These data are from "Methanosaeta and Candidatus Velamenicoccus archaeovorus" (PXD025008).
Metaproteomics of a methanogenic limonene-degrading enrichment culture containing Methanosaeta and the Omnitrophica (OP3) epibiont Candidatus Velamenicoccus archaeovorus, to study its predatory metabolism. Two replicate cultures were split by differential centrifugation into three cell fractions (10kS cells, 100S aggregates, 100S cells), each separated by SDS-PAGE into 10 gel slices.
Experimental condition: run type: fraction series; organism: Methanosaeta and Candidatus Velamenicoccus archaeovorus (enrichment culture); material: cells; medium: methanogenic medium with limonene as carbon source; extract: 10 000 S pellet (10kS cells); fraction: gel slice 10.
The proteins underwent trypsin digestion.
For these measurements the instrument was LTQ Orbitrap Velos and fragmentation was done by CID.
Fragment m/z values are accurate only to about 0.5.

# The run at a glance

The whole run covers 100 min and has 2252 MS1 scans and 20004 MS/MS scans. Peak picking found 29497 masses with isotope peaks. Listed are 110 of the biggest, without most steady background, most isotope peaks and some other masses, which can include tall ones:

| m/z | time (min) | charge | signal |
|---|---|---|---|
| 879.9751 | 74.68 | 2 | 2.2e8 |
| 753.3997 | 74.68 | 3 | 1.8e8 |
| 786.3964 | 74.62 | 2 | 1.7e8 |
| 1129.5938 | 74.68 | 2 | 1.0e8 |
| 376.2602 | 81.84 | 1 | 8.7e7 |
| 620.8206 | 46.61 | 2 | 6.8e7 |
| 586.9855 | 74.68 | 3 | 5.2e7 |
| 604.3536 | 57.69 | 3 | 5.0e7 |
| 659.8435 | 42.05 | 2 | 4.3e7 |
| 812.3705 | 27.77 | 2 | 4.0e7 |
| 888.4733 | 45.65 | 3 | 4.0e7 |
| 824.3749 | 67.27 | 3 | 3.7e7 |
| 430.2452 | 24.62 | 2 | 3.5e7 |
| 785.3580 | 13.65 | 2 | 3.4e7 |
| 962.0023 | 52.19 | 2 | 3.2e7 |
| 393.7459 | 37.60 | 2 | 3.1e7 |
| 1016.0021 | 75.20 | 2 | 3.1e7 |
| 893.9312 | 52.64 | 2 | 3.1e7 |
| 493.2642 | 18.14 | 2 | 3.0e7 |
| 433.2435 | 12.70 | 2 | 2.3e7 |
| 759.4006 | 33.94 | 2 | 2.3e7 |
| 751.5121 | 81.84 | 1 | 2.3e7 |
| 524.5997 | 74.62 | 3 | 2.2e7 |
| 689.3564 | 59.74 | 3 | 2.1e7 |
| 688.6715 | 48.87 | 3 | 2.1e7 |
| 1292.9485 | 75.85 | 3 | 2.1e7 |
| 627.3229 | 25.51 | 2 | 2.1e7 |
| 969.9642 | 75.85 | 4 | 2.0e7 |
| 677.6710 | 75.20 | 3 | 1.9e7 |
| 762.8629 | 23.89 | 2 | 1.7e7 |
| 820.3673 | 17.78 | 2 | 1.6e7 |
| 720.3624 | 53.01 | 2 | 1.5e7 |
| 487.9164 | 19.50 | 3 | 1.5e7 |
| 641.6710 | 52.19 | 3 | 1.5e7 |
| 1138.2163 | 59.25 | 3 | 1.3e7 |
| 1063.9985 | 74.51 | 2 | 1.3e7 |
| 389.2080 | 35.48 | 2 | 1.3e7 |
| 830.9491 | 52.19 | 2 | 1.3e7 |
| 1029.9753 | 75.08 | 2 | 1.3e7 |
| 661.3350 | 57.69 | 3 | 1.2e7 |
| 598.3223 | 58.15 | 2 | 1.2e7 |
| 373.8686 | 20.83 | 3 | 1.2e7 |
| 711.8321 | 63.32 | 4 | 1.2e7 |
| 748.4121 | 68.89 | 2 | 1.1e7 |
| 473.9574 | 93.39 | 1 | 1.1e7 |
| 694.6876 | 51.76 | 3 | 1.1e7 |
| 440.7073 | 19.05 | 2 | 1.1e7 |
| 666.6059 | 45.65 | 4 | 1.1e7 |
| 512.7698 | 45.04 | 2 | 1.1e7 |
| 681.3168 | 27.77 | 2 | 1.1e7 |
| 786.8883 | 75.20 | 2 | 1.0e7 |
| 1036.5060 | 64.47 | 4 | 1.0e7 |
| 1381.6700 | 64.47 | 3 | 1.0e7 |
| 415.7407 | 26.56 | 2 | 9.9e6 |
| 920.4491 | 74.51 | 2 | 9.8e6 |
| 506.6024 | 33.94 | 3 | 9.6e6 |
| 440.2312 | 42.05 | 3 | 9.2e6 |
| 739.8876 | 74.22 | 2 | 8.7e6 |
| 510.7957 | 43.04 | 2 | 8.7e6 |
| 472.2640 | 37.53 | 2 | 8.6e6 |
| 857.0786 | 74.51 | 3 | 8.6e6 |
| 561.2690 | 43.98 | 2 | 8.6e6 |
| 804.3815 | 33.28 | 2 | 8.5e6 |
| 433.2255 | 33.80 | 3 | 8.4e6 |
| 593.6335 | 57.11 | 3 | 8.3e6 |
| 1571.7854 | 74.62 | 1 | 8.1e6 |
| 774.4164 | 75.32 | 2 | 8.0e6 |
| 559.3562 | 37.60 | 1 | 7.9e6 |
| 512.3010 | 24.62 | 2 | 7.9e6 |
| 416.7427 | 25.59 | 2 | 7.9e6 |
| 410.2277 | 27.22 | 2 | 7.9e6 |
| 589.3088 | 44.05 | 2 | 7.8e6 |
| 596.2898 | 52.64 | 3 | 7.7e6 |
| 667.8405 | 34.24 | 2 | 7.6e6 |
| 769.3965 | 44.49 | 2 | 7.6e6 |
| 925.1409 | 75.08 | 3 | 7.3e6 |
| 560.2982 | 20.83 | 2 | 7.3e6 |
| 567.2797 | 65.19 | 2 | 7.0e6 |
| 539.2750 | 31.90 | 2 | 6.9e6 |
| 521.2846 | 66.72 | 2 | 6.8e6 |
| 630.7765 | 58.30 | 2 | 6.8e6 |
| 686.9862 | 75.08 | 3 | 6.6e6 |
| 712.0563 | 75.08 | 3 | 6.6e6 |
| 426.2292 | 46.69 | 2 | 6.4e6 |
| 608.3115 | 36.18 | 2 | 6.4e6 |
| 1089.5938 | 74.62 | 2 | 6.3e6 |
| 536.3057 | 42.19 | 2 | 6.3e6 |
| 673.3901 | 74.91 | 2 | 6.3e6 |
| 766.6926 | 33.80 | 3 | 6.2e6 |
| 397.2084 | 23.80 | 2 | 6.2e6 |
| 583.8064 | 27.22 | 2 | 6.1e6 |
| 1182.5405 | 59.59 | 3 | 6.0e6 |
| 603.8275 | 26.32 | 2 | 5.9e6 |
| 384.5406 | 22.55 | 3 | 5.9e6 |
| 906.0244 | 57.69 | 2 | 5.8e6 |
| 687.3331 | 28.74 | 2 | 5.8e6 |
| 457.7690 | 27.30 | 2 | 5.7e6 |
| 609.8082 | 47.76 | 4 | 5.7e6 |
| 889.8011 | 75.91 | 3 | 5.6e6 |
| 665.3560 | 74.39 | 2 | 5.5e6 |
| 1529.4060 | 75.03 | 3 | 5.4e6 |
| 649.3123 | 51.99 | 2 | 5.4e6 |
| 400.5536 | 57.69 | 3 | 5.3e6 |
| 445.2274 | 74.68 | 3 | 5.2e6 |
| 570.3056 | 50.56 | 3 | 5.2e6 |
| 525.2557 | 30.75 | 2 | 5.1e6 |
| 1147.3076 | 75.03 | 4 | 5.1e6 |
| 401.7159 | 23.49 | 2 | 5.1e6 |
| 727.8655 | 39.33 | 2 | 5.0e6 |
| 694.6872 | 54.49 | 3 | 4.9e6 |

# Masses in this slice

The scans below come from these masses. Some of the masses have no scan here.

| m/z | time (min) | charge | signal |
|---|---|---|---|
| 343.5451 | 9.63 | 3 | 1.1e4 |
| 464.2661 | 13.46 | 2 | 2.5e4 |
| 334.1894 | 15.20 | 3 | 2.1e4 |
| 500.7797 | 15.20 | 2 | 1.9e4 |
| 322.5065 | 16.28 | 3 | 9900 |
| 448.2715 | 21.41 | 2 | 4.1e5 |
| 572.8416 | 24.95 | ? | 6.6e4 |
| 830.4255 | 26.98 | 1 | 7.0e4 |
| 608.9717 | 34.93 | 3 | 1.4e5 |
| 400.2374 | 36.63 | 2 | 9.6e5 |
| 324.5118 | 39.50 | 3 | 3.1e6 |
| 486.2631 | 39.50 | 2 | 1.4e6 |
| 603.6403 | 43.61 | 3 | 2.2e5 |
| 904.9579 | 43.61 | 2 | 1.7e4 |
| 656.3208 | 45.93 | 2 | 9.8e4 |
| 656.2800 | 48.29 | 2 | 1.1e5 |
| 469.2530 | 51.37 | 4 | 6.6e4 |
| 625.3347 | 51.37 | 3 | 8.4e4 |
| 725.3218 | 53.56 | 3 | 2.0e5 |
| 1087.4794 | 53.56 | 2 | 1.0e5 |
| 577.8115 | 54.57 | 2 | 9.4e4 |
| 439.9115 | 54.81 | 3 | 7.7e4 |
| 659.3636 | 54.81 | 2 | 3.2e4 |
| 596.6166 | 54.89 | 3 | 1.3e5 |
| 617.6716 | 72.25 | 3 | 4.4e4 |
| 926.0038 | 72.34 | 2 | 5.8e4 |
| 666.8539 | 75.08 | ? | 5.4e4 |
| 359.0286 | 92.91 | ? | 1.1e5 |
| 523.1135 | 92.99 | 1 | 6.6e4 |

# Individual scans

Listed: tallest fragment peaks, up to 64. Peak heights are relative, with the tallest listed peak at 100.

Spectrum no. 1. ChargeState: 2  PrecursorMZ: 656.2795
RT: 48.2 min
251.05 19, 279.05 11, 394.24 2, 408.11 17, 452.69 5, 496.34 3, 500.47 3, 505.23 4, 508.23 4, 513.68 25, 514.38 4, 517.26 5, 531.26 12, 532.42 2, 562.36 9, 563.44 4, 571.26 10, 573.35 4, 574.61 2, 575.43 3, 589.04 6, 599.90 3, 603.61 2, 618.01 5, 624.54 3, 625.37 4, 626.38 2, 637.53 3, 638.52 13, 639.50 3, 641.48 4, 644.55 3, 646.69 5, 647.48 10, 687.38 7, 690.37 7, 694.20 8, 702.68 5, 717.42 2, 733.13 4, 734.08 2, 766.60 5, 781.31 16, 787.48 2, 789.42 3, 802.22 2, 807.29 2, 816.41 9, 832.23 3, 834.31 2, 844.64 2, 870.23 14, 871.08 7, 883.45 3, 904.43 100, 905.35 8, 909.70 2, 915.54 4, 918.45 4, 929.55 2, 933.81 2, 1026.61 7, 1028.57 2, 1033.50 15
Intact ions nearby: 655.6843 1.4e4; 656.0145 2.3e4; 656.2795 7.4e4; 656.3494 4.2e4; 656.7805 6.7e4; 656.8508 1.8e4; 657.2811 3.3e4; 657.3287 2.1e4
Best candidate: DYEPLYHPDY (99%)
Interpreted peaks:
m/z 394.24: y3
m/z 531.26: y4
m/z 694.20: y5
m/z 807.29: y6
m/z 904.43: y7
m/z 452.69: y7(2+)
m/z 1033.50: y8
m/z 279.05: b2
m/z 408.11: b3
m/z 505.23: b4
m/z 781.31: b6
m/z 918.45: b7
m/z 789.42: y6-H2O
m/z 251.05: a2
m/z 647.48: precursor-H2O(2+)
m/z 532.42: y4+i
m/z 905.35: y7+i

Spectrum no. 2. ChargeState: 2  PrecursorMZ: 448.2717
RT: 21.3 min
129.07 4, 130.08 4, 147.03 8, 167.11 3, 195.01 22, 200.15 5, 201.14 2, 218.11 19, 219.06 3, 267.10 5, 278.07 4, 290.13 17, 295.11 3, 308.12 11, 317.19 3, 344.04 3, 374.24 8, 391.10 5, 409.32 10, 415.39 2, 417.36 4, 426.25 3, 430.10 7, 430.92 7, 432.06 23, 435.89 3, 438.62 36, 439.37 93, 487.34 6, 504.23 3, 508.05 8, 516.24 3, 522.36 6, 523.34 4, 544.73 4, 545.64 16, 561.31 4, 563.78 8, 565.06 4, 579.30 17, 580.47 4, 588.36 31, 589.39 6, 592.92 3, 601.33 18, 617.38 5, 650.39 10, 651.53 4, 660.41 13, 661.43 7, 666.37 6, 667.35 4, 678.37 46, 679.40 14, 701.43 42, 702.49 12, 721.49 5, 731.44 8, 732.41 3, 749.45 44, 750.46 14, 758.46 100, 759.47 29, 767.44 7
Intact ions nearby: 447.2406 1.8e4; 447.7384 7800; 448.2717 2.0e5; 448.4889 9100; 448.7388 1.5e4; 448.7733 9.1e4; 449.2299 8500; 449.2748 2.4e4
Best candidate: HGLTLGVAK (99%)
Interpreted peaks:
m/z 147.03: y1
m/z 218.11: y2
m/z 317.19: y3
m/z 374.24: y4
m/z 487.34: y5
m/z 588.36: y6
m/z 701.43: y7
m/z 758.46: y8
m/z 195.01: b2
m/z 308.12: b3
m/z 409.32: b4
m/z 522.36: b5
m/z 579.30: b6
m/z 678.37: b7
m/z 749.45: b8
m/z 129.07: y1-H2O
m/z 200.15: y2-H2O
m/z 290.13: b3-H2O
m/z 391.10: b4-H2O
m/z 504.23: b5-H2O
m/z 561.31: b6-H2O
m/z 660.41: b7-H2O
m/z 731.44: b8-H2O
m/z 167.11: a2
m/z 650.39: a7
m/z 439.37: precursor-H2O(2+)
m/z 580.47: b6+i
m/z 589.39: y6+i
m/z 661.43: b7-H2O+i
m/z 679.40: b7+i
m/z 702.49: y7+i
m/z 732.41: b8-H2O+i
m/z 750.46: b8+i
m/z 759.47: y8+i

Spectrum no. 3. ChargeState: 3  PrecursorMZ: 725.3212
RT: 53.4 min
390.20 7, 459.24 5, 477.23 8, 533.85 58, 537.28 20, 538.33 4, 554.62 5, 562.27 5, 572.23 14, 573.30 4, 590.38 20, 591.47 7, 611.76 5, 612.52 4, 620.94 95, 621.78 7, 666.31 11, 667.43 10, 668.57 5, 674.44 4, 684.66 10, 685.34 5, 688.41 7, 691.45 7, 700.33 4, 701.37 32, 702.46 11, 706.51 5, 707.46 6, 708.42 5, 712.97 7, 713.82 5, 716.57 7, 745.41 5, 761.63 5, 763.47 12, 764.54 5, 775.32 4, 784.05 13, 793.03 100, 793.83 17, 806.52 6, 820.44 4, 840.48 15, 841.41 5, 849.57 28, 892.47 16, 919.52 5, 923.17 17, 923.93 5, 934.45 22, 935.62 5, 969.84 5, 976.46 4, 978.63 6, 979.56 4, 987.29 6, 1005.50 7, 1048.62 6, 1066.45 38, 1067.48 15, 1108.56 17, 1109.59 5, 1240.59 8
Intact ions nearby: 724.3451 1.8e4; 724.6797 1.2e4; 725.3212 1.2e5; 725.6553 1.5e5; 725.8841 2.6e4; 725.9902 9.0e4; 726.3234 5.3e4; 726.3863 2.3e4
Best candidate: SLEFIESQC[+71.0371]PEC[+71.0371]EGGTFR (99%)
Interpreted peaks:
m/z 537.28: y5
m/z 666.31: y6
m/z 1066.45: y9
m/z 533.85: y9(2+)
m/z 1240.59: y10
m/z 620.94: y10(2+)
m/z 684.66: y11(2+)
m/z 793.03: y13(2+)
m/z 849.57: y14(2+)
m/z 923.17: y15(2+)
m/z 477.23: b4
m/z 590.38: b5
m/z 806.52: b7
m/z 934.45: b8
m/z 1108.56: b9
m/z 784.05: y13-H2O(2+)
m/z 459.24: b4-H2O
m/z 572.23: b5-H2O
m/z 701.37: b6-H2O
m/z 840.48: y7 or y14-H2O(2+)
m/z 538.33: y5+i
m/z 573.30: b5-H2O+i
m/z 591.47: b5+i
m/z 702.46: b6-H2O+i
m/z 935.62: b8+i
m/z 1067.48: y9+i
m/z 1109.59: b9+i

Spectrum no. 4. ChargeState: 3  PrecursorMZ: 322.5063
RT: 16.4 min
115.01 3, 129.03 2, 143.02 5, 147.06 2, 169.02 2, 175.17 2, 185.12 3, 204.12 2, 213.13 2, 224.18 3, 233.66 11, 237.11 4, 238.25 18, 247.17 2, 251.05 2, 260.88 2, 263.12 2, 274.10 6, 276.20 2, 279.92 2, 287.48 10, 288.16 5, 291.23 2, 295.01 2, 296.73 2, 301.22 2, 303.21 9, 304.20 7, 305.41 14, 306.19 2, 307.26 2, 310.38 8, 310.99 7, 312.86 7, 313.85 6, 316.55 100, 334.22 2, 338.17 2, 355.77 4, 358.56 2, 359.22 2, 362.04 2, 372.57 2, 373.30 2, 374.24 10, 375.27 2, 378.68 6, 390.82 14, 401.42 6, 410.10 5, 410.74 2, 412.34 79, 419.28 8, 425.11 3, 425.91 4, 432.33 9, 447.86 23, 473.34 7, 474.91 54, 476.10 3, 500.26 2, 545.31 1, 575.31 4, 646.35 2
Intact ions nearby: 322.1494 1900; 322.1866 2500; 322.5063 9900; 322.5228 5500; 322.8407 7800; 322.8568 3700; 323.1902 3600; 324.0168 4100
Best candidate: AAIEDYRK (98%)
Interpreted peaks:
m/z 303.21: y2
m/z 233.66: y3(2+)
m/z 355.77: y5(2+)
m/z 412.34: y6(2+)
m/z 447.86: y7(2+)
m/z 143.02: b2
m/z 238.25: b3-H2O
m/z 115.01: a2
m/z 316.55: precursor-H2O(3+)

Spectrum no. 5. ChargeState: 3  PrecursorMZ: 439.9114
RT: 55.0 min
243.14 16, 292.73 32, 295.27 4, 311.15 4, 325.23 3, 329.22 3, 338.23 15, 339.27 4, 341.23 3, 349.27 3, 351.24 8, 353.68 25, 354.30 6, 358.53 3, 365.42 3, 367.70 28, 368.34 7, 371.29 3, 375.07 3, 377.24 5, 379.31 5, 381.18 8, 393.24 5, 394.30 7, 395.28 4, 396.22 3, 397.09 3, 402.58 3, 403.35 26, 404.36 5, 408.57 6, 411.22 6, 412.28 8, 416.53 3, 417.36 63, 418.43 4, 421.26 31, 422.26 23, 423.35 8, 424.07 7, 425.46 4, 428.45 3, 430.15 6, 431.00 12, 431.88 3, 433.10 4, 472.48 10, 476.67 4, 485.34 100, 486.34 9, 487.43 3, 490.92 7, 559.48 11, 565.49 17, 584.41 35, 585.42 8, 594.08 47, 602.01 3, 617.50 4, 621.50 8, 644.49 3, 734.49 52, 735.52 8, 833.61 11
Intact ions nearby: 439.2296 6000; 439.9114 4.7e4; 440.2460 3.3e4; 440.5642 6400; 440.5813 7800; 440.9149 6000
Best candidate: SLKEYLVFYR (99%)
Interpreted peaks:
m/z 338.23: y2
m/z 485.34: y3
m/z 243.14: y3(2+)
m/z 584.41: y4
m/z 292.73: y4(2+)
m/z 349.27: y5(2+)
m/z 431.00: y6(2+)
m/z 559.48: y8(2+)
m/z 329.22: b3
m/z 621.50: b5
m/z 734.49: b6
m/z 367.70: b6(2+)
m/z 833.61: b7
m/z 417.36: b7(2+)
m/z 486.34: y3+i
m/z 585.42: y4+i
m/z 735.52: b6+i

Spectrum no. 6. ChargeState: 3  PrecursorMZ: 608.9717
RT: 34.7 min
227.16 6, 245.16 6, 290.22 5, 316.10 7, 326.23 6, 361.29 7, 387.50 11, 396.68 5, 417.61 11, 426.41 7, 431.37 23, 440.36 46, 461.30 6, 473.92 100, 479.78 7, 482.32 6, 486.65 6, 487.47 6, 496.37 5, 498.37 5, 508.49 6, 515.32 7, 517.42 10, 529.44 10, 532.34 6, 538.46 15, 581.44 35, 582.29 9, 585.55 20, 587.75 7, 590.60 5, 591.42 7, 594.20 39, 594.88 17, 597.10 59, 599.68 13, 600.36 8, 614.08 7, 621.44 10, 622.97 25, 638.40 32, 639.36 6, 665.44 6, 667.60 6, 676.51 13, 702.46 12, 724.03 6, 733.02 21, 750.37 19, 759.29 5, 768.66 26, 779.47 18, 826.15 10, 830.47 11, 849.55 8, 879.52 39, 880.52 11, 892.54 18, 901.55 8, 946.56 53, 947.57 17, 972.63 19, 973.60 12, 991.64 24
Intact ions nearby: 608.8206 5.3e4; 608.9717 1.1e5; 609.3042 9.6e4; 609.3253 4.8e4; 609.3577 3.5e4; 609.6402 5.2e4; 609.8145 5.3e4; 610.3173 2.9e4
Best candidate: RGPGGGVGPGSPVEM[+15.9949]LADR (99%)
Interpreted peaks:
m/z 290.22: y2
m/z 361.29: y3
m/z 621.44: y5
m/z 750.37: y6
m/z 849.55: y7
m/z 946.56: y8
m/z 473.92: y8(2+)
m/z 517.42: y9(2+)
m/z 594.20: y11(2+)
m/z 622.97: y12(2+)
m/z 482.32: b6
m/z 581.44: b7
m/z 638.40: b8
m/z 396.68: b10(2+)
m/z 879.52: b11
m/z 440.36: b11(2+)
m/z 538.46: b13(2+)
m/z 676.51: b15(2+)
m/z 733.02: b16(2+)
m/z 768.66: b17(2+)
m/z 585.55: y11-H2O(2+)
m/z 431.37: b11-H2O(2+)
m/z 479.78: b12-H2O(2+)
m/z 529.44: b13-H2O(2+)
m/z 826.15: b18(2+) or y18-H2O(2+)
m/z 582.29: b7+i
m/z 639.36: b8+i
m/z 880.52: b11+i
m/z 947.57: y8+i

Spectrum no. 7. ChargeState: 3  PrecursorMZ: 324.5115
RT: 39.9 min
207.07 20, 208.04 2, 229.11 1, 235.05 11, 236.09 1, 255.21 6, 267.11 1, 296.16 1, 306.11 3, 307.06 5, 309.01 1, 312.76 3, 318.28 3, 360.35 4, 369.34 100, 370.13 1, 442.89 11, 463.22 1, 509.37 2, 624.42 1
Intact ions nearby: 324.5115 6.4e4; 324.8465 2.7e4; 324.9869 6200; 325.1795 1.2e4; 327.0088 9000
Best candidate: SFIDSFKK (99%)
Interpreted peaks:
m/z 509.37: y4
m/z 255.21: y4(2+)
m/z 312.76: y5(2+)
m/z 369.34: y6(2+)
m/z 442.89: y7(2+)
m/z 235.05: b2
m/z 360.35: y6-H2O(2+)
m/z 207.07: a2

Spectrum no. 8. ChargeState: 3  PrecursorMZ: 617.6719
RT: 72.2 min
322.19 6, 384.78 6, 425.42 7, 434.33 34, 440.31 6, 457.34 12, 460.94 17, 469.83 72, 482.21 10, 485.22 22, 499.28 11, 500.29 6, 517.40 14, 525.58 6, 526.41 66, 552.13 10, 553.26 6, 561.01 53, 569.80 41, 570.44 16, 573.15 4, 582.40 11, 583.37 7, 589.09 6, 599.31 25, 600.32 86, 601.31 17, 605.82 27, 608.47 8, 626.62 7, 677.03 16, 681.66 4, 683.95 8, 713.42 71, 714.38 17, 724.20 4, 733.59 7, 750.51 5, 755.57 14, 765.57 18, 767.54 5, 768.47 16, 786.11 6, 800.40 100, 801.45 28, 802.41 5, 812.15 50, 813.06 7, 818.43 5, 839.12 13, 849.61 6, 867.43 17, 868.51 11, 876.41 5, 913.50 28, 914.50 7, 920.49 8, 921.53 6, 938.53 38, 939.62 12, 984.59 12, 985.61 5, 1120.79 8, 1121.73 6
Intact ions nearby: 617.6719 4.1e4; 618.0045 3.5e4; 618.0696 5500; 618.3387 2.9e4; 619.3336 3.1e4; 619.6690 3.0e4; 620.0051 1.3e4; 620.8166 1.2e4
Best candidate: QVSALTPAVAISIDYFR (99%)
Interpreted peaks:
m/z 322.19: y2
m/z 485.22: y3
m/z 713.42: y5
m/z 800.40: y6
m/z 913.50: y7
m/z 457.34: y7(2+)
m/z 984.59: y8
m/z 677.03: y12(2+)
m/z 733.59: y13(2+)
m/z 499.28: b5
m/z 768.47: b8
m/z 384.78: b8(2+)
m/z 867.43: b9
m/z 434.33: b9(2+)
m/z 938.53: b10
m/z 469.83: b10(2+)
m/z 526.41: b11(2+)
m/z 569.80: b12(2+)
m/z 683.95: b14(2+)
m/z 765.57: b15(2+)
m/z 839.12: b16(2+)
m/z 482.21: b5-NH3
m/z 750.51: b8-H2O
m/z 425.42: b9-H2O(2+)
m/z 920.49: b10-H2O
m/z 460.94: b10-H2O(2+)
m/z 517.40: b11-H2O(2+)
m/z 561.01: b12-H2O(2+)
m/z 582.40: b6-H2O or y4-H2O
m/z 600.32: y4 or b6
m/z 714.38: y5+i
m/z 801.45: y6+i
m/z 868.51: b9+i
m/z 914.50: y7+i
m/z 939.62: b10+i
m/z 985.61: y8+i

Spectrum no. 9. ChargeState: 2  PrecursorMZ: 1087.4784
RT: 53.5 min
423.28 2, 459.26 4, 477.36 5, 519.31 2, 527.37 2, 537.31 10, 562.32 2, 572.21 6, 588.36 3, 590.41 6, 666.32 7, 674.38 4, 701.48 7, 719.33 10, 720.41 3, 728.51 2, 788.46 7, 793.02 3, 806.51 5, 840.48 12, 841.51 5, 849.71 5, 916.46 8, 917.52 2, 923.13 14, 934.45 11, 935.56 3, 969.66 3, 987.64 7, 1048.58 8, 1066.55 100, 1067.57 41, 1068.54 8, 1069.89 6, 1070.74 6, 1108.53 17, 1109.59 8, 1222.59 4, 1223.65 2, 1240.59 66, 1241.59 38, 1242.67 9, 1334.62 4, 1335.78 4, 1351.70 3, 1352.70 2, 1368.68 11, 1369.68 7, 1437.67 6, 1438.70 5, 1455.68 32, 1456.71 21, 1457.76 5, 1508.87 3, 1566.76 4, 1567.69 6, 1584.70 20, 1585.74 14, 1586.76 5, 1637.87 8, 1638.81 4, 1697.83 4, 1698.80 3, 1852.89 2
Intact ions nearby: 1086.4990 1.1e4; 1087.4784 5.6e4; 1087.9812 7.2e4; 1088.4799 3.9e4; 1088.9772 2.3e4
The same neutral mass as scan 3, at another charge and at about the same time. The peaks in common include that scan's b8, b9, y5, y6, y9, y10, y13(2+) and y15(2+).
Best candidate: SLEFIESQC[+71.0371]PEC[+71.0371]EGGTFR (99%)
Interpreted peaks:
m/z 423.28: y3
m/z 537.31: y5
m/z 666.32: y6
m/z 840.48: y7
m/z 1066.55: y9
m/z 1240.59: y10
m/z 1368.68: y11
m/z 1455.68: y12
m/z 728.51: y12(2+)
m/z 1584.70: y13
m/z 793.02: y13(2+)
m/z 1697.83: y14
m/z 923.13: y15(2+)
m/z 987.64: y16(2+)
m/z 477.36: b4
m/z 590.41: b5
m/z 719.33: b6
m/z 806.51: b7
m/z 934.45: b8
m/z 1108.53: b9
m/z 1334.62: b11
m/z 1637.87: b13
m/z 1852.89: b16
m/z 519.31: y5-H2O
m/z 1048.58: y9-H2O
m/z 1222.59: y10-H2O
m/z 1351.70: y11-NH3
m/z 1437.67: y12-H2O
m/z 1566.76: y13-H2O
m/z 1567.69: y13-NH3
m/z 459.26: b4-H2O
m/z 701.48: b6-H2O
m/z 788.46: b7-H2O
m/z 916.46: b8-H2O
m/z 562.32: a5
m/z 720.41: b6+i
m/z 841.51: y7+i
m/z 935.56: b8+i
m/z 1067.57: y9+i
m/z 1109.59: b9+i
m/z 1223.65: y10-H2O+i
m/z 1241.59: y10+i
m/z 1335.78: b11+i
m/z 1352.70: y11-NH3+i
m/z 1369.68: y11+i
m/z 1456.71: y12+i
m/z 1585.74: y13+i
m/z 1638.81: b13+i
m/z 1698.80: y14+i

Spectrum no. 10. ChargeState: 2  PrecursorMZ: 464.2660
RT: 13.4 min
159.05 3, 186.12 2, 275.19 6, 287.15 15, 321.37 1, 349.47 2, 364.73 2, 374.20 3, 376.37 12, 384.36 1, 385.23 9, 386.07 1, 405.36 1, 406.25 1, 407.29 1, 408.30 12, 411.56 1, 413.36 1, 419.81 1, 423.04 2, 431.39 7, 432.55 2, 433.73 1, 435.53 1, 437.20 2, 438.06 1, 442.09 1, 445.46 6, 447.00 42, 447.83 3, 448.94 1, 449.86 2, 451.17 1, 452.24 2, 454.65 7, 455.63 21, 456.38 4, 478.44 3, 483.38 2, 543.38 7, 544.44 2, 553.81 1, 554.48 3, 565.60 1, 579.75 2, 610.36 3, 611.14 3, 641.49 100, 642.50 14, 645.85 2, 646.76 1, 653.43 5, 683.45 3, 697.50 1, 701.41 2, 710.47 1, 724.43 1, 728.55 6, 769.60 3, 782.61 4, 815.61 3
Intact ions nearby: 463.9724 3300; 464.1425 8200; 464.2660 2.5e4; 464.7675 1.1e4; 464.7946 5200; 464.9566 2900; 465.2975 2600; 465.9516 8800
Best candidate: TGQPVAVAGK (99%)
Interpreted peaks:
m/z 275.19: y3
m/z 374.20: y4
m/z 445.46: y5
m/z 641.49: y7
m/z 769.60: y8
m/z 385.23: y8(2+)
m/z 159.05: b2
m/z 287.15: b3
m/z 554.48: b6
m/z 653.43: b7
m/z 455.63: precursor-H2O(2+)
m/z 642.50: y7+i

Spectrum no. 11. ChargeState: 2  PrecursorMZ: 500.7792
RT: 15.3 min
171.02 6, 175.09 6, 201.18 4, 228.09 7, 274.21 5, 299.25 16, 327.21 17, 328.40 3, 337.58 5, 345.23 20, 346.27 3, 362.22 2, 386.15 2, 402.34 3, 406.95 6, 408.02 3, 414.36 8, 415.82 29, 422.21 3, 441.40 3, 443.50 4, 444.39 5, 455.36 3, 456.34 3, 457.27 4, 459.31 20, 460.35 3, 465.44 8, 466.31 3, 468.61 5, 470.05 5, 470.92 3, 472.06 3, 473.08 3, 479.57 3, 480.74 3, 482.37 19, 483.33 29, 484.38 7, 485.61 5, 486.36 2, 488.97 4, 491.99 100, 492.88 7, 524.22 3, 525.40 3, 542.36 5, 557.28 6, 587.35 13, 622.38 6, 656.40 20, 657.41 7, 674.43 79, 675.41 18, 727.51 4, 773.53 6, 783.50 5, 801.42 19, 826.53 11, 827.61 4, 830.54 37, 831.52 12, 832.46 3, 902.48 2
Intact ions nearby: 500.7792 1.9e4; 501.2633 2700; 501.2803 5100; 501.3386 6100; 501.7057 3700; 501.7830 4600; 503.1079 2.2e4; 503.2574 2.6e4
Best candidate: AVGVSQGQVR (99%)
Interpreted peaks:
m/z 175.09: y1
m/z 274.21: y2
m/z 402.34: y3
m/z 459.31: y4
m/z 587.35: y5
m/z 674.43: y6
m/z 773.53: y7
m/z 830.54: y8
m/z 415.82: y8(2+)
m/z 465.44: y9(2+)
m/z 228.09: b3
m/z 327.21: b4
m/z 414.36: b5
m/z 542.36: b6
m/z 727.51: b8
m/z 826.53: b9
m/z 656.40: y6-H2O
m/z 525.40: b6-NH3
m/z 299.25: a4
m/z 491.99: precursor-H2O(2+)
m/z 460.35: y4+i
m/z 675.41: y6+i
m/z 827.61: b9+i
m/z 831.52: y8+i

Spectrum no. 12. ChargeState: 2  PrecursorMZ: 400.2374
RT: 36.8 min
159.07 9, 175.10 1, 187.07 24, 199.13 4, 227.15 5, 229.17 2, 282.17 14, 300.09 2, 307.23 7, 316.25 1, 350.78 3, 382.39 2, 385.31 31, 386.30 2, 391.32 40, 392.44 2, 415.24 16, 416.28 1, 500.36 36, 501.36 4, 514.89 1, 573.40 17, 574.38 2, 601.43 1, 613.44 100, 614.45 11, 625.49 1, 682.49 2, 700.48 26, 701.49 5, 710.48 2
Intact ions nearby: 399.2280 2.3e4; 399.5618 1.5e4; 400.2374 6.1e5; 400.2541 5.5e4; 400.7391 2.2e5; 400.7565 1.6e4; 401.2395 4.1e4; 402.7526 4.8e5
Best candidate: VSLDPLR (99%)
Interpreted peaks:
m/z 385.31: y3
m/z 500.36: y4
m/z 613.44: y5
m/z 307.23: y5(2+)
m/z 700.48: y6
m/z 350.78: y6(2+)
m/z 187.07: b2
m/z 300.09: b3
m/z 415.24: b4
m/z 682.49: y6-H2O
m/z 282.17: b3-H2O
m/z 159.07: a2
m/z 391.32: precursor-H2O(2+)
m/z 386.30: y3+i
m/z 416.28: b4+i
m/z 501.36: y4+i
m/z 614.45: y5+i
m/z 701.49: y6+i

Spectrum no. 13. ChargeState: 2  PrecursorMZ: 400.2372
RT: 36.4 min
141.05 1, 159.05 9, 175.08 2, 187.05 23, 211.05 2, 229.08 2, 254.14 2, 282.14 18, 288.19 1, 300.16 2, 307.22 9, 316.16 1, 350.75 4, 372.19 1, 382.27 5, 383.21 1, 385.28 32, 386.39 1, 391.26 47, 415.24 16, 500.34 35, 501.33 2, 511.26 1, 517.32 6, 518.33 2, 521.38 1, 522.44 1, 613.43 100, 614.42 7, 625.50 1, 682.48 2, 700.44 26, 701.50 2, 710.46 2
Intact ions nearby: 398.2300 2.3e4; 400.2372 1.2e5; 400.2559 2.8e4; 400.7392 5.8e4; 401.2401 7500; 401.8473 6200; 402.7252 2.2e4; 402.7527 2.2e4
Same precursor as scan 12 and at about the same time. Recurring here: scan 12's b2, b4, y3, y4, y5, y5(2+), y6 and y6(2+).
Best candidate: VSLDPLR (99%)
Interpreted peaks:
m/z 288.19: y2
m/z 385.28: y3
m/z 500.34: y4
m/z 613.43: y5
m/z 307.22: y5(2+)
m/z 700.44: y6
m/z 350.75: y6(2+)
m/z 187.05: b2
m/z 415.24: b4
m/z 682.48: y6-H2O
m/z 282.14: b3-H2O
m/z 159.05: a2
m/z 391.26: precursor-H2O(2+)
m/z 386.39: y3+i
m/z 501.33: y4+i
m/z 614.42: y5+i
m/z 701.50: y6+i

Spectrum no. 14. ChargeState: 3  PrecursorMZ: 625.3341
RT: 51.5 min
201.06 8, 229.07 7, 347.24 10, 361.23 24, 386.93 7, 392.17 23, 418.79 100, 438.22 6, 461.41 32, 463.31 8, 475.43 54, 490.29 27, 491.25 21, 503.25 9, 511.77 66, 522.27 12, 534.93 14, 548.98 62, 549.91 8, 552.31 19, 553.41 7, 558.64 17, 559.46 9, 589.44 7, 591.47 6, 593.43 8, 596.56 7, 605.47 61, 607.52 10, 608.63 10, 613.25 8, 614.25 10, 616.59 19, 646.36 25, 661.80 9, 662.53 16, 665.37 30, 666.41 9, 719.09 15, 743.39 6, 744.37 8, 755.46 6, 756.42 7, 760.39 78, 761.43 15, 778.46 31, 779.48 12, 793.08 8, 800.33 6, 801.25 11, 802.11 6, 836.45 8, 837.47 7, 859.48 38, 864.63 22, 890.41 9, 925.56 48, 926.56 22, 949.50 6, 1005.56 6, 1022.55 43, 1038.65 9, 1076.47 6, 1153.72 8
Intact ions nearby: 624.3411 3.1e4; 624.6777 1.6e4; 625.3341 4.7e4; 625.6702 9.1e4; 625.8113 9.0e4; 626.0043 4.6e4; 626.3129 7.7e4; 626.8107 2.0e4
Best candidate: RLDHAQDIFLLNYQK (99%)
Interpreted peaks:
m/z 438.22: y3
m/z 552.31: y4
m/z 665.37: y5
m/z 778.46: y6
m/z 925.56: y7
m/z 463.31: y7(2+)
m/z 1038.65: y8
m/z 1153.72: y9
m/z 859.48: y14(2+)
m/z 522.27: b4
m/z 593.43: b5
m/z 361.23: b6(2+)
m/z 836.45: b7
m/z 418.79: b7(2+)
m/z 949.50: b8
m/z 475.43: b8(2+)
m/z 548.98: b9(2+)
m/z 605.47: b10(2+)
m/z 661.80: b11(2+)
m/z 719.09: b12(2+)
m/z 800.33: b13(2+)
m/z 864.63: b14(2+)
m/z 760.39: y6-H2O
m/z 596.56: b10-H2O(2+)
m/z 553.41: y4+i
m/z 666.41: y5+i
m/z 761.43: y6-H2O+i
m/z 779.48: y6+i
m/z 926.56: y7+i

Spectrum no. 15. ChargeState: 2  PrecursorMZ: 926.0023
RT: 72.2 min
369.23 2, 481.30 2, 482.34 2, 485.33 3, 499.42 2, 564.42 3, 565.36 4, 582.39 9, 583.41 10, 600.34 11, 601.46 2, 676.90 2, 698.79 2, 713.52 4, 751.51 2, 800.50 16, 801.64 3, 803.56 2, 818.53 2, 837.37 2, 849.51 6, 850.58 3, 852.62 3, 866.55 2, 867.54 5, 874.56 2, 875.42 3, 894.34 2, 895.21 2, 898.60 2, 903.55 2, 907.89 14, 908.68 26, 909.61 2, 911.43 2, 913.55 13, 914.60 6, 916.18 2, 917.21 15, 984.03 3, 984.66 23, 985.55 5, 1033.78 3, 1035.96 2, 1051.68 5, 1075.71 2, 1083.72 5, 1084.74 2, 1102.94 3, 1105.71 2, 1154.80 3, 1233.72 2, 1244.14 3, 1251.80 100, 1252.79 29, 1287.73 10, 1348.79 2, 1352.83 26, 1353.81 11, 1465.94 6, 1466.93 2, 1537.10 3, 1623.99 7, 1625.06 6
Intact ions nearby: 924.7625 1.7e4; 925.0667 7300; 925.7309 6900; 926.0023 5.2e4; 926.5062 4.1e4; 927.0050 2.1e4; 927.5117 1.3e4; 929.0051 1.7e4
Same neutral mass as scan 8, in a different charge state and at about the same time. Shared peaks include that scan's b5, b9, y3, y5, y6, y7 and y8.
Best candidate: QVSALTPAVAISIDYFR (99%)
Interpreted peaks:
m/z 485.33: y3
m/z 713.52: y5
m/z 800.50: y6
m/z 913.55: y7
m/z 984.66: y8
m/z 1083.72: y9
m/z 1154.80: y10
m/z 1251.80: y11
m/z 1352.83: y12
m/z 1465.94: y13
m/z 1623.99: y15
m/z 499.42: b5
m/z 867.54: b9
m/z 1051.68: b11
m/z 803.56: y15-H2O(2+)
m/z 369.23: b4-NH3
m/z 481.30: b5-H2O
m/z 482.34: b5-NH3
m/z 583.41: b6-NH3
m/z 751.51: b8-NH3
m/z 849.51: b9-H2O
m/z 1033.78: b11-H2O
m/z 1348.79: b14-H2O
m/z 582.39: b6-H2O or y4-H2O
m/z 600.34: y4 or b6
m/z 917.21: precursor-H2O(2+)
m/z 801.64: y6+i
m/z 914.60: y7+i
m/z 985.55: y8+i
m/z 1084.74: y9+i
m/z 1252.79: y11+i
m/z 1353.81: y12+i
m/z 1466.93: y13+i
m/z 1625.06: y15+i

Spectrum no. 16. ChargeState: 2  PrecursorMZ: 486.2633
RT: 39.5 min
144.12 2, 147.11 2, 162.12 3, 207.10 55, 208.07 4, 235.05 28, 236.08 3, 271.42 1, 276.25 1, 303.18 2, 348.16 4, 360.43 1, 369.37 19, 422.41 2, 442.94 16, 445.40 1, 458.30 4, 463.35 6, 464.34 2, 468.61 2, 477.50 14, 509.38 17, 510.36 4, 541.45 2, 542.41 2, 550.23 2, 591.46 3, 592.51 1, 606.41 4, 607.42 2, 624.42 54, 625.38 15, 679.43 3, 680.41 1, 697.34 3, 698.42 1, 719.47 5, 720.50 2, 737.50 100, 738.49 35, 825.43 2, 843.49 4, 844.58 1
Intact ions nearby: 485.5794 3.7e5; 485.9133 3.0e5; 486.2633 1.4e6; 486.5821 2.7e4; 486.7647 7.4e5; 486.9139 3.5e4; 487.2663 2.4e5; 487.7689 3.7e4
The same neutral mass as scan 7, at another charge and at about the same time. Recurring here: scan 7's b2, y4, y6(2+) and y7(2+).
Best candidate: SFIDSFKK (99%)
Interpreted peaks:
m/z 422.41: y3
m/z 509.38: y4
m/z 624.42: y5
m/z 737.50: y6
m/z 369.37: y6(2+)
m/z 442.94: y7(2+)
m/z 235.05: b2
m/z 348.16: b3
m/z 463.35: b4
m/z 697.34: b6
m/z 825.43: b7
m/z 606.41: y5-H2O
m/z 719.47: y6-H2O
m/z 679.43: b6-H2O
m/z 207.10: a2
m/z 477.50: precursor-H2O(2+)
m/z 464.34: b4+i
m/z 510.36: y4+i
m/z 625.38: y5+i
m/z 680.41: b6-H2O+i
m/z 698.42: b6+i
m/z 738.49: y6+i

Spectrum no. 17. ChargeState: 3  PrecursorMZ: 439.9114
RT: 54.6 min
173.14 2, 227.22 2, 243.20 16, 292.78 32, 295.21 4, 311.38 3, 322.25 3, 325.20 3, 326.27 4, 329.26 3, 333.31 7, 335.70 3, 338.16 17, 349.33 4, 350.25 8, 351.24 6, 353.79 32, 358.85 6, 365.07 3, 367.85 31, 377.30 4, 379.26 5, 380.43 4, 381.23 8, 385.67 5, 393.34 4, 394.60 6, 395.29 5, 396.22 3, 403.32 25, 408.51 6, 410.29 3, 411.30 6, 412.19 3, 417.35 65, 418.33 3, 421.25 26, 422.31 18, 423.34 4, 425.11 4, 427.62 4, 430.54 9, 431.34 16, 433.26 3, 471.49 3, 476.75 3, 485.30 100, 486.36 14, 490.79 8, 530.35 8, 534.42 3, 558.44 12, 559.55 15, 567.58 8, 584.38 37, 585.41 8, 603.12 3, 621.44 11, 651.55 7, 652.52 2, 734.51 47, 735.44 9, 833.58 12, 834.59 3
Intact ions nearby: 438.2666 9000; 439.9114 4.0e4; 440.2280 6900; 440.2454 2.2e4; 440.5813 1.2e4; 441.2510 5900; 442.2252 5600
The same precursor as scan 5 and at about the same time. Recurring here: that scan's b7(2+), y2, y3, y3(2+), y4, y4(2+), y5(2+) and y8(2+).
Best candidate: SLKEYLVFYR (99%)
Interpreted peaks:
m/z 338.16: y2
m/z 485.30: y3
m/z 243.20: y3(2+)
m/z 584.38: y4
m/z 292.78: y4(2+)
m/z 349.33: y5(2+)
m/z 559.55: y8(2+)
m/z 329.26: b3
m/z 621.44: b5
m/z 734.51: b6
m/z 367.85: b6(2+)
m/z 833.58: b7
m/z 417.35: b7(2+)
m/z 490.79: b8(2+)
m/z 486.36: y3+i
m/z 585.41: y4+i
m/z 735.44: b6+i
m/z 834.59: b7+i

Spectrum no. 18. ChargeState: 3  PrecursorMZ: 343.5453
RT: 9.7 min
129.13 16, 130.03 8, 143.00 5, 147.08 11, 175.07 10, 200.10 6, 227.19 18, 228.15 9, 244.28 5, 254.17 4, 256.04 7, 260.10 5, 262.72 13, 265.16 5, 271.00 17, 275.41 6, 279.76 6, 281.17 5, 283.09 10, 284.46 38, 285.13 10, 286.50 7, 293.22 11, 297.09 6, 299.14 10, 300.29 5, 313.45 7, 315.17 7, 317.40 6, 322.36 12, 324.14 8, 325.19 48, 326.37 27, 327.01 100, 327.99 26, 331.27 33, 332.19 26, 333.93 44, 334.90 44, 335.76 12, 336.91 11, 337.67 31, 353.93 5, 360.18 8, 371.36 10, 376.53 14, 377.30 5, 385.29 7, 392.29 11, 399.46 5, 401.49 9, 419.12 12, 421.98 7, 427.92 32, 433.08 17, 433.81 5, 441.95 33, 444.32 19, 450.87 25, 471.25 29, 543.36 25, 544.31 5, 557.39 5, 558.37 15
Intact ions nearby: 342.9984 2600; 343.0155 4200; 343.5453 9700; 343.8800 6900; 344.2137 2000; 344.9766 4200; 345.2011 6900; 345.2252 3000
Best candidate: KVEEVIRR (95%)
Interpreted peaks:
m/z 175.07: y1
m/z 331.27: y2
m/z 444.32: y3
m/z 543.36: y4
m/z 401.49: y6(2+)
m/z 450.87: y7(2+)
m/z 293.22: b5(2+)
m/z 427.92: b7(2+)
m/z 200.10: a2
m/z 337.67: precursor-H2O(3+)
m/z 544.31: y4+i

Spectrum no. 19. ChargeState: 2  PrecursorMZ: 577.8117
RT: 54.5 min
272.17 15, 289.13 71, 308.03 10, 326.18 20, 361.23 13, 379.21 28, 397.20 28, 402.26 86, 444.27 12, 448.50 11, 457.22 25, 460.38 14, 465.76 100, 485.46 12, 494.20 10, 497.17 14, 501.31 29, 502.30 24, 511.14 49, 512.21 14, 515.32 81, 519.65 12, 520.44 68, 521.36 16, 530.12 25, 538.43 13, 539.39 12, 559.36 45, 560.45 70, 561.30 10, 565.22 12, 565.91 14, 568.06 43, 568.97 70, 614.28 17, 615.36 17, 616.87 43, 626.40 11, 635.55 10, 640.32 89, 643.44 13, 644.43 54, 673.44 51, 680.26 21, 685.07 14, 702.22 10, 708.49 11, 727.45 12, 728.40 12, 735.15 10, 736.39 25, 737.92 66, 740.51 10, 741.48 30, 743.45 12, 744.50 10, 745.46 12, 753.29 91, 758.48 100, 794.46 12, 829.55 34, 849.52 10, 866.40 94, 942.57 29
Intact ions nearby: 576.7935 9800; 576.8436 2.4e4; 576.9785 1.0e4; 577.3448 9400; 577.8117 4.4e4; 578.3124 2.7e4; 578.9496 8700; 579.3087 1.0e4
Best candidate: [-17.0265]-QITANELLNR (99%)
Interpreted peaks:
m/z 289.13: y2
m/z 402.26: y3
m/z 515.32: y4
m/z 644.43: y5
m/z 758.48: y6
m/z 829.55: y7
m/z 465.76: y8(2+)
m/z 326.18: b3
m/z 397.20: b4
m/z 511.14: b5
m/z 640.32: b6
m/z 753.29: b7
m/z 866.40: b8
m/z 272.17: y2-NH3
m/z 626.40: y5-H2O
m/z 308.03: b3-H2O
m/z 379.21: b4-H2O
m/z 494.20: b5-NH3
m/z 736.39: b7-NH3
m/z 849.52: b8-NH3
m/z 568.97: precursor-H2O(2+)
m/z 512.21: b5+i

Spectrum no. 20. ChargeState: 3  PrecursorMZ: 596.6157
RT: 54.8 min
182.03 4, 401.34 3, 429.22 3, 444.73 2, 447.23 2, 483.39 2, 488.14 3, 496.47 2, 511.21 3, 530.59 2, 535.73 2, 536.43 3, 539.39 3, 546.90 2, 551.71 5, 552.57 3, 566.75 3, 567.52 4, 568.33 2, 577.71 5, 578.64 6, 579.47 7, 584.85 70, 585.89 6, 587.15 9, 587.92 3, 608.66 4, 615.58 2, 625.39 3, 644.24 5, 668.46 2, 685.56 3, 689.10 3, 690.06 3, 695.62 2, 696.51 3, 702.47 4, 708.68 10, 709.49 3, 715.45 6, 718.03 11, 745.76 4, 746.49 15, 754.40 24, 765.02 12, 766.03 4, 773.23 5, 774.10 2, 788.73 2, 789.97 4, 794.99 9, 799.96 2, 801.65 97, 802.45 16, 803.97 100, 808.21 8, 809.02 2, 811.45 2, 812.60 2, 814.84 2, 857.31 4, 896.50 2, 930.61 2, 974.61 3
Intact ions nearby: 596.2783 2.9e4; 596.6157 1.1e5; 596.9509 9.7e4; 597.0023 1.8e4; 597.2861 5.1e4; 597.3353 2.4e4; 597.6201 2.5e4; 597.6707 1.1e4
Best candidate: GQGEEALKYWEDAYK with an M+1 precursor (99%)
Interpreted peaks:
m/z 625.39: y5
m/z 811.45: y6
m/z 708.68: y11(2+)
m/z 801.65: y13(2+)

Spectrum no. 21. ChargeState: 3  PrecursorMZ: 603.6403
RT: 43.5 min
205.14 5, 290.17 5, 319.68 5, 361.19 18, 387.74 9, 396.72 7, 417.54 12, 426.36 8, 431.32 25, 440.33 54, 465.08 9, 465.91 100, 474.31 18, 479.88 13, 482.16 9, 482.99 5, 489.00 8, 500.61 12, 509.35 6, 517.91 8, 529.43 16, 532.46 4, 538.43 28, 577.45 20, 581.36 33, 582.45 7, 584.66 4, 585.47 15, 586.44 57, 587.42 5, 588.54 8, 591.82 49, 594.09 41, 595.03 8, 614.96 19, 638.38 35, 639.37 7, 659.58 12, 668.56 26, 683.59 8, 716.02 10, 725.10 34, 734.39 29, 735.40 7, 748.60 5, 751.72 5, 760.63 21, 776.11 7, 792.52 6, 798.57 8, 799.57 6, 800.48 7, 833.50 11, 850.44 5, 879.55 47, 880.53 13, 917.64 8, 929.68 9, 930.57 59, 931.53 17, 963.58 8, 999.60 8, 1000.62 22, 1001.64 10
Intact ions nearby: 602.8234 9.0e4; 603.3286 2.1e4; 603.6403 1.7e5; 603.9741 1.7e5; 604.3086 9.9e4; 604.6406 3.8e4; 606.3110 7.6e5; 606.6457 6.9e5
Compared with scan 6, this peptide measures about 15.99 Da lighter. Recurring here: that scan's b7, b8, b10(2+), b11, b11(2+), b13(2+), y2 and y3. Moved by the same mass, divided by the ion's charge: scan 6's b15(2+) to 668.56, b16(2+) to 725.10, b17(2+) to 760.63, y6 to 734.39, y7 to 833.50.
Best candidate: RGPGGGVGPGSPVEMLADR (99%)
Interpreted peaks:
m/z 290.17: y2
m/z 361.19: y3
m/z 474.31: y4
m/z 734.39: y6
m/z 833.50: y7
m/z 417.54: y7(2+)
m/z 930.57: y8
m/z 465.91: y8(2+)
m/z 509.35: y9(2+)
m/z 586.44: y11(2+)
m/z 614.96: y12(2+)
m/z 798.57: y17(2+)
m/z 482.16: b6
m/z 581.36: b7
m/z 638.38: b8
m/z 319.68: b8(2+)
m/z 792.52: b10
m/z 396.72: b10(2+)
m/z 879.55: b11
m/z 440.33: b11(2+)
m/z 489.00: b12(2+)
m/z 538.43: b13(2+)
m/z 668.56: b15(2+)
m/z 725.10: b16(2+)
m/z 760.63: b17(2+)
m/z 999.60: y9-H2O
m/z 577.45: y11-H2O(2+)
m/z 387.74: b10-H2O(2+)
m/z 431.32: b11-H2O(2+)
m/z 479.88: b12-H2O(2+)
m/z 659.58: b15-H2O(2+)
m/z 716.02: b16-H2O(2+)
m/z 582.45: b7+i
m/z 639.37: b8+i
m/z 880.53: b11+i
m/z 931.53: y8+i

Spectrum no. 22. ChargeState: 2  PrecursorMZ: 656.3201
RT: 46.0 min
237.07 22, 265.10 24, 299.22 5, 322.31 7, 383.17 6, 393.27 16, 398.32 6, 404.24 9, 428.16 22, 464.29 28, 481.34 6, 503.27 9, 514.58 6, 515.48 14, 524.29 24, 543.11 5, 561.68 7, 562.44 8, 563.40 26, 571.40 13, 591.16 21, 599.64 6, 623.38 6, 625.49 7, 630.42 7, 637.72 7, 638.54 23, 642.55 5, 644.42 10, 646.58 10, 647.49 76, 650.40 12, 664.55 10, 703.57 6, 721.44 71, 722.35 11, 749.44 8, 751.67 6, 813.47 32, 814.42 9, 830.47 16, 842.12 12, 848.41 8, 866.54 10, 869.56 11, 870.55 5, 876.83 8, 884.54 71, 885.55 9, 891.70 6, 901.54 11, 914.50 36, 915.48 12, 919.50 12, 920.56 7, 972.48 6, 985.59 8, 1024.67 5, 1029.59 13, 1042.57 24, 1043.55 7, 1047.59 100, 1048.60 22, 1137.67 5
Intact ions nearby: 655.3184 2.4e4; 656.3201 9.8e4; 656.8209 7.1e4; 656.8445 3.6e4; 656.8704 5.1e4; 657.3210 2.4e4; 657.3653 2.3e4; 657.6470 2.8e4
Best candidate: TYYYGTVAAFR (99%)
Interpreted peaks:
m/z 322.31: y2
m/z 393.27: y3
m/z 464.29: y4
m/z 563.40: y5
m/z 664.55: y6
m/z 721.44: y7
m/z 884.54: y8
m/z 1047.59: y9
m/z 524.29: y9(2+)
m/z 265.10: b2
m/z 428.16: b3
m/z 591.16: b4
m/z 749.44: b6
m/z 848.41: b7
m/z 919.50: b8
m/z 1137.67: b10
m/z 703.57: y7-H2O
m/z 866.54: y8-H2O
m/z 1029.59: y9-H2O
m/z 515.48: y9-H2O(2+)
m/z 630.42: b5-H2O
m/z 830.47: b7-H2O
m/z 901.54: b8-H2O
m/z 972.48: b9-H2O
m/z 237.07: a2
m/z 647.49: precursor-H2O(2+)
m/z 722.35: y7+i
m/z 885.55: y8+i
m/z 920.56: b8+i
m/z 1048.60: y9+i

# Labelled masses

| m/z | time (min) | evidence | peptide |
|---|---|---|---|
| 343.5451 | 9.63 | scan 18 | KVEEVIRR |
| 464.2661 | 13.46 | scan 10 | TGQPVAVAGK |
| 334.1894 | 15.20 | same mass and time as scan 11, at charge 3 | AVGVSQGQVR |
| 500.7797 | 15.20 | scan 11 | AVGVSQGQVR |
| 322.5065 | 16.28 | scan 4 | AAIEDYRK |
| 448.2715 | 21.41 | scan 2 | HGLTLGVAK |
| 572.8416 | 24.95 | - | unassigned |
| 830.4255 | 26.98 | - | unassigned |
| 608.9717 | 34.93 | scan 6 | RGPGGGVGPGSPVEM[+15.9949]LADR |
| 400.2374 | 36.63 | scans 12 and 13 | VSLDPLR |
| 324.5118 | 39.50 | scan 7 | SFIDSFKK |
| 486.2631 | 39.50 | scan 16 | SFIDSFKK |
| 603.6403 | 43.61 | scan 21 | RGPGGGVGPGSPVEMLADR |
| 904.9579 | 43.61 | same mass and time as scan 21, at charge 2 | RGPGGGVGPGSPVEMLADR |
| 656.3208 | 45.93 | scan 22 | TYYYGTVAAFR |
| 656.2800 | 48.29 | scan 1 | DYEPLYHPDY |
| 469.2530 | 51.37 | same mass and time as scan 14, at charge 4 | RLDHAQDIFLLNYQK |
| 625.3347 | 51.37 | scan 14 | RLDHAQDIFLLNYQK |
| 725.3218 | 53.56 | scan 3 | SLEFIESQC[+71.0371]PEC[+71.0371]EGGTFR |
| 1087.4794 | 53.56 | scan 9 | SLEFIESQC[+71.0371]PEC[+71.0371]EGGTFR |
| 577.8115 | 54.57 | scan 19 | [-17.0265]-QITANELLNR |
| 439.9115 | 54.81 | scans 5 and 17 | SLKEYLVFYR |
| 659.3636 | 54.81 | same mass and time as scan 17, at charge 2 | SLKEYLVFYR |
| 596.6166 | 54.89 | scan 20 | GQGEEALKYWEDAYK with an M+1 precursor |
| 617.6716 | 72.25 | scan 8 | QVSALTPAVAISIDYFR |
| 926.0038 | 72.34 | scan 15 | QVSALTPAVAISIDYFR |
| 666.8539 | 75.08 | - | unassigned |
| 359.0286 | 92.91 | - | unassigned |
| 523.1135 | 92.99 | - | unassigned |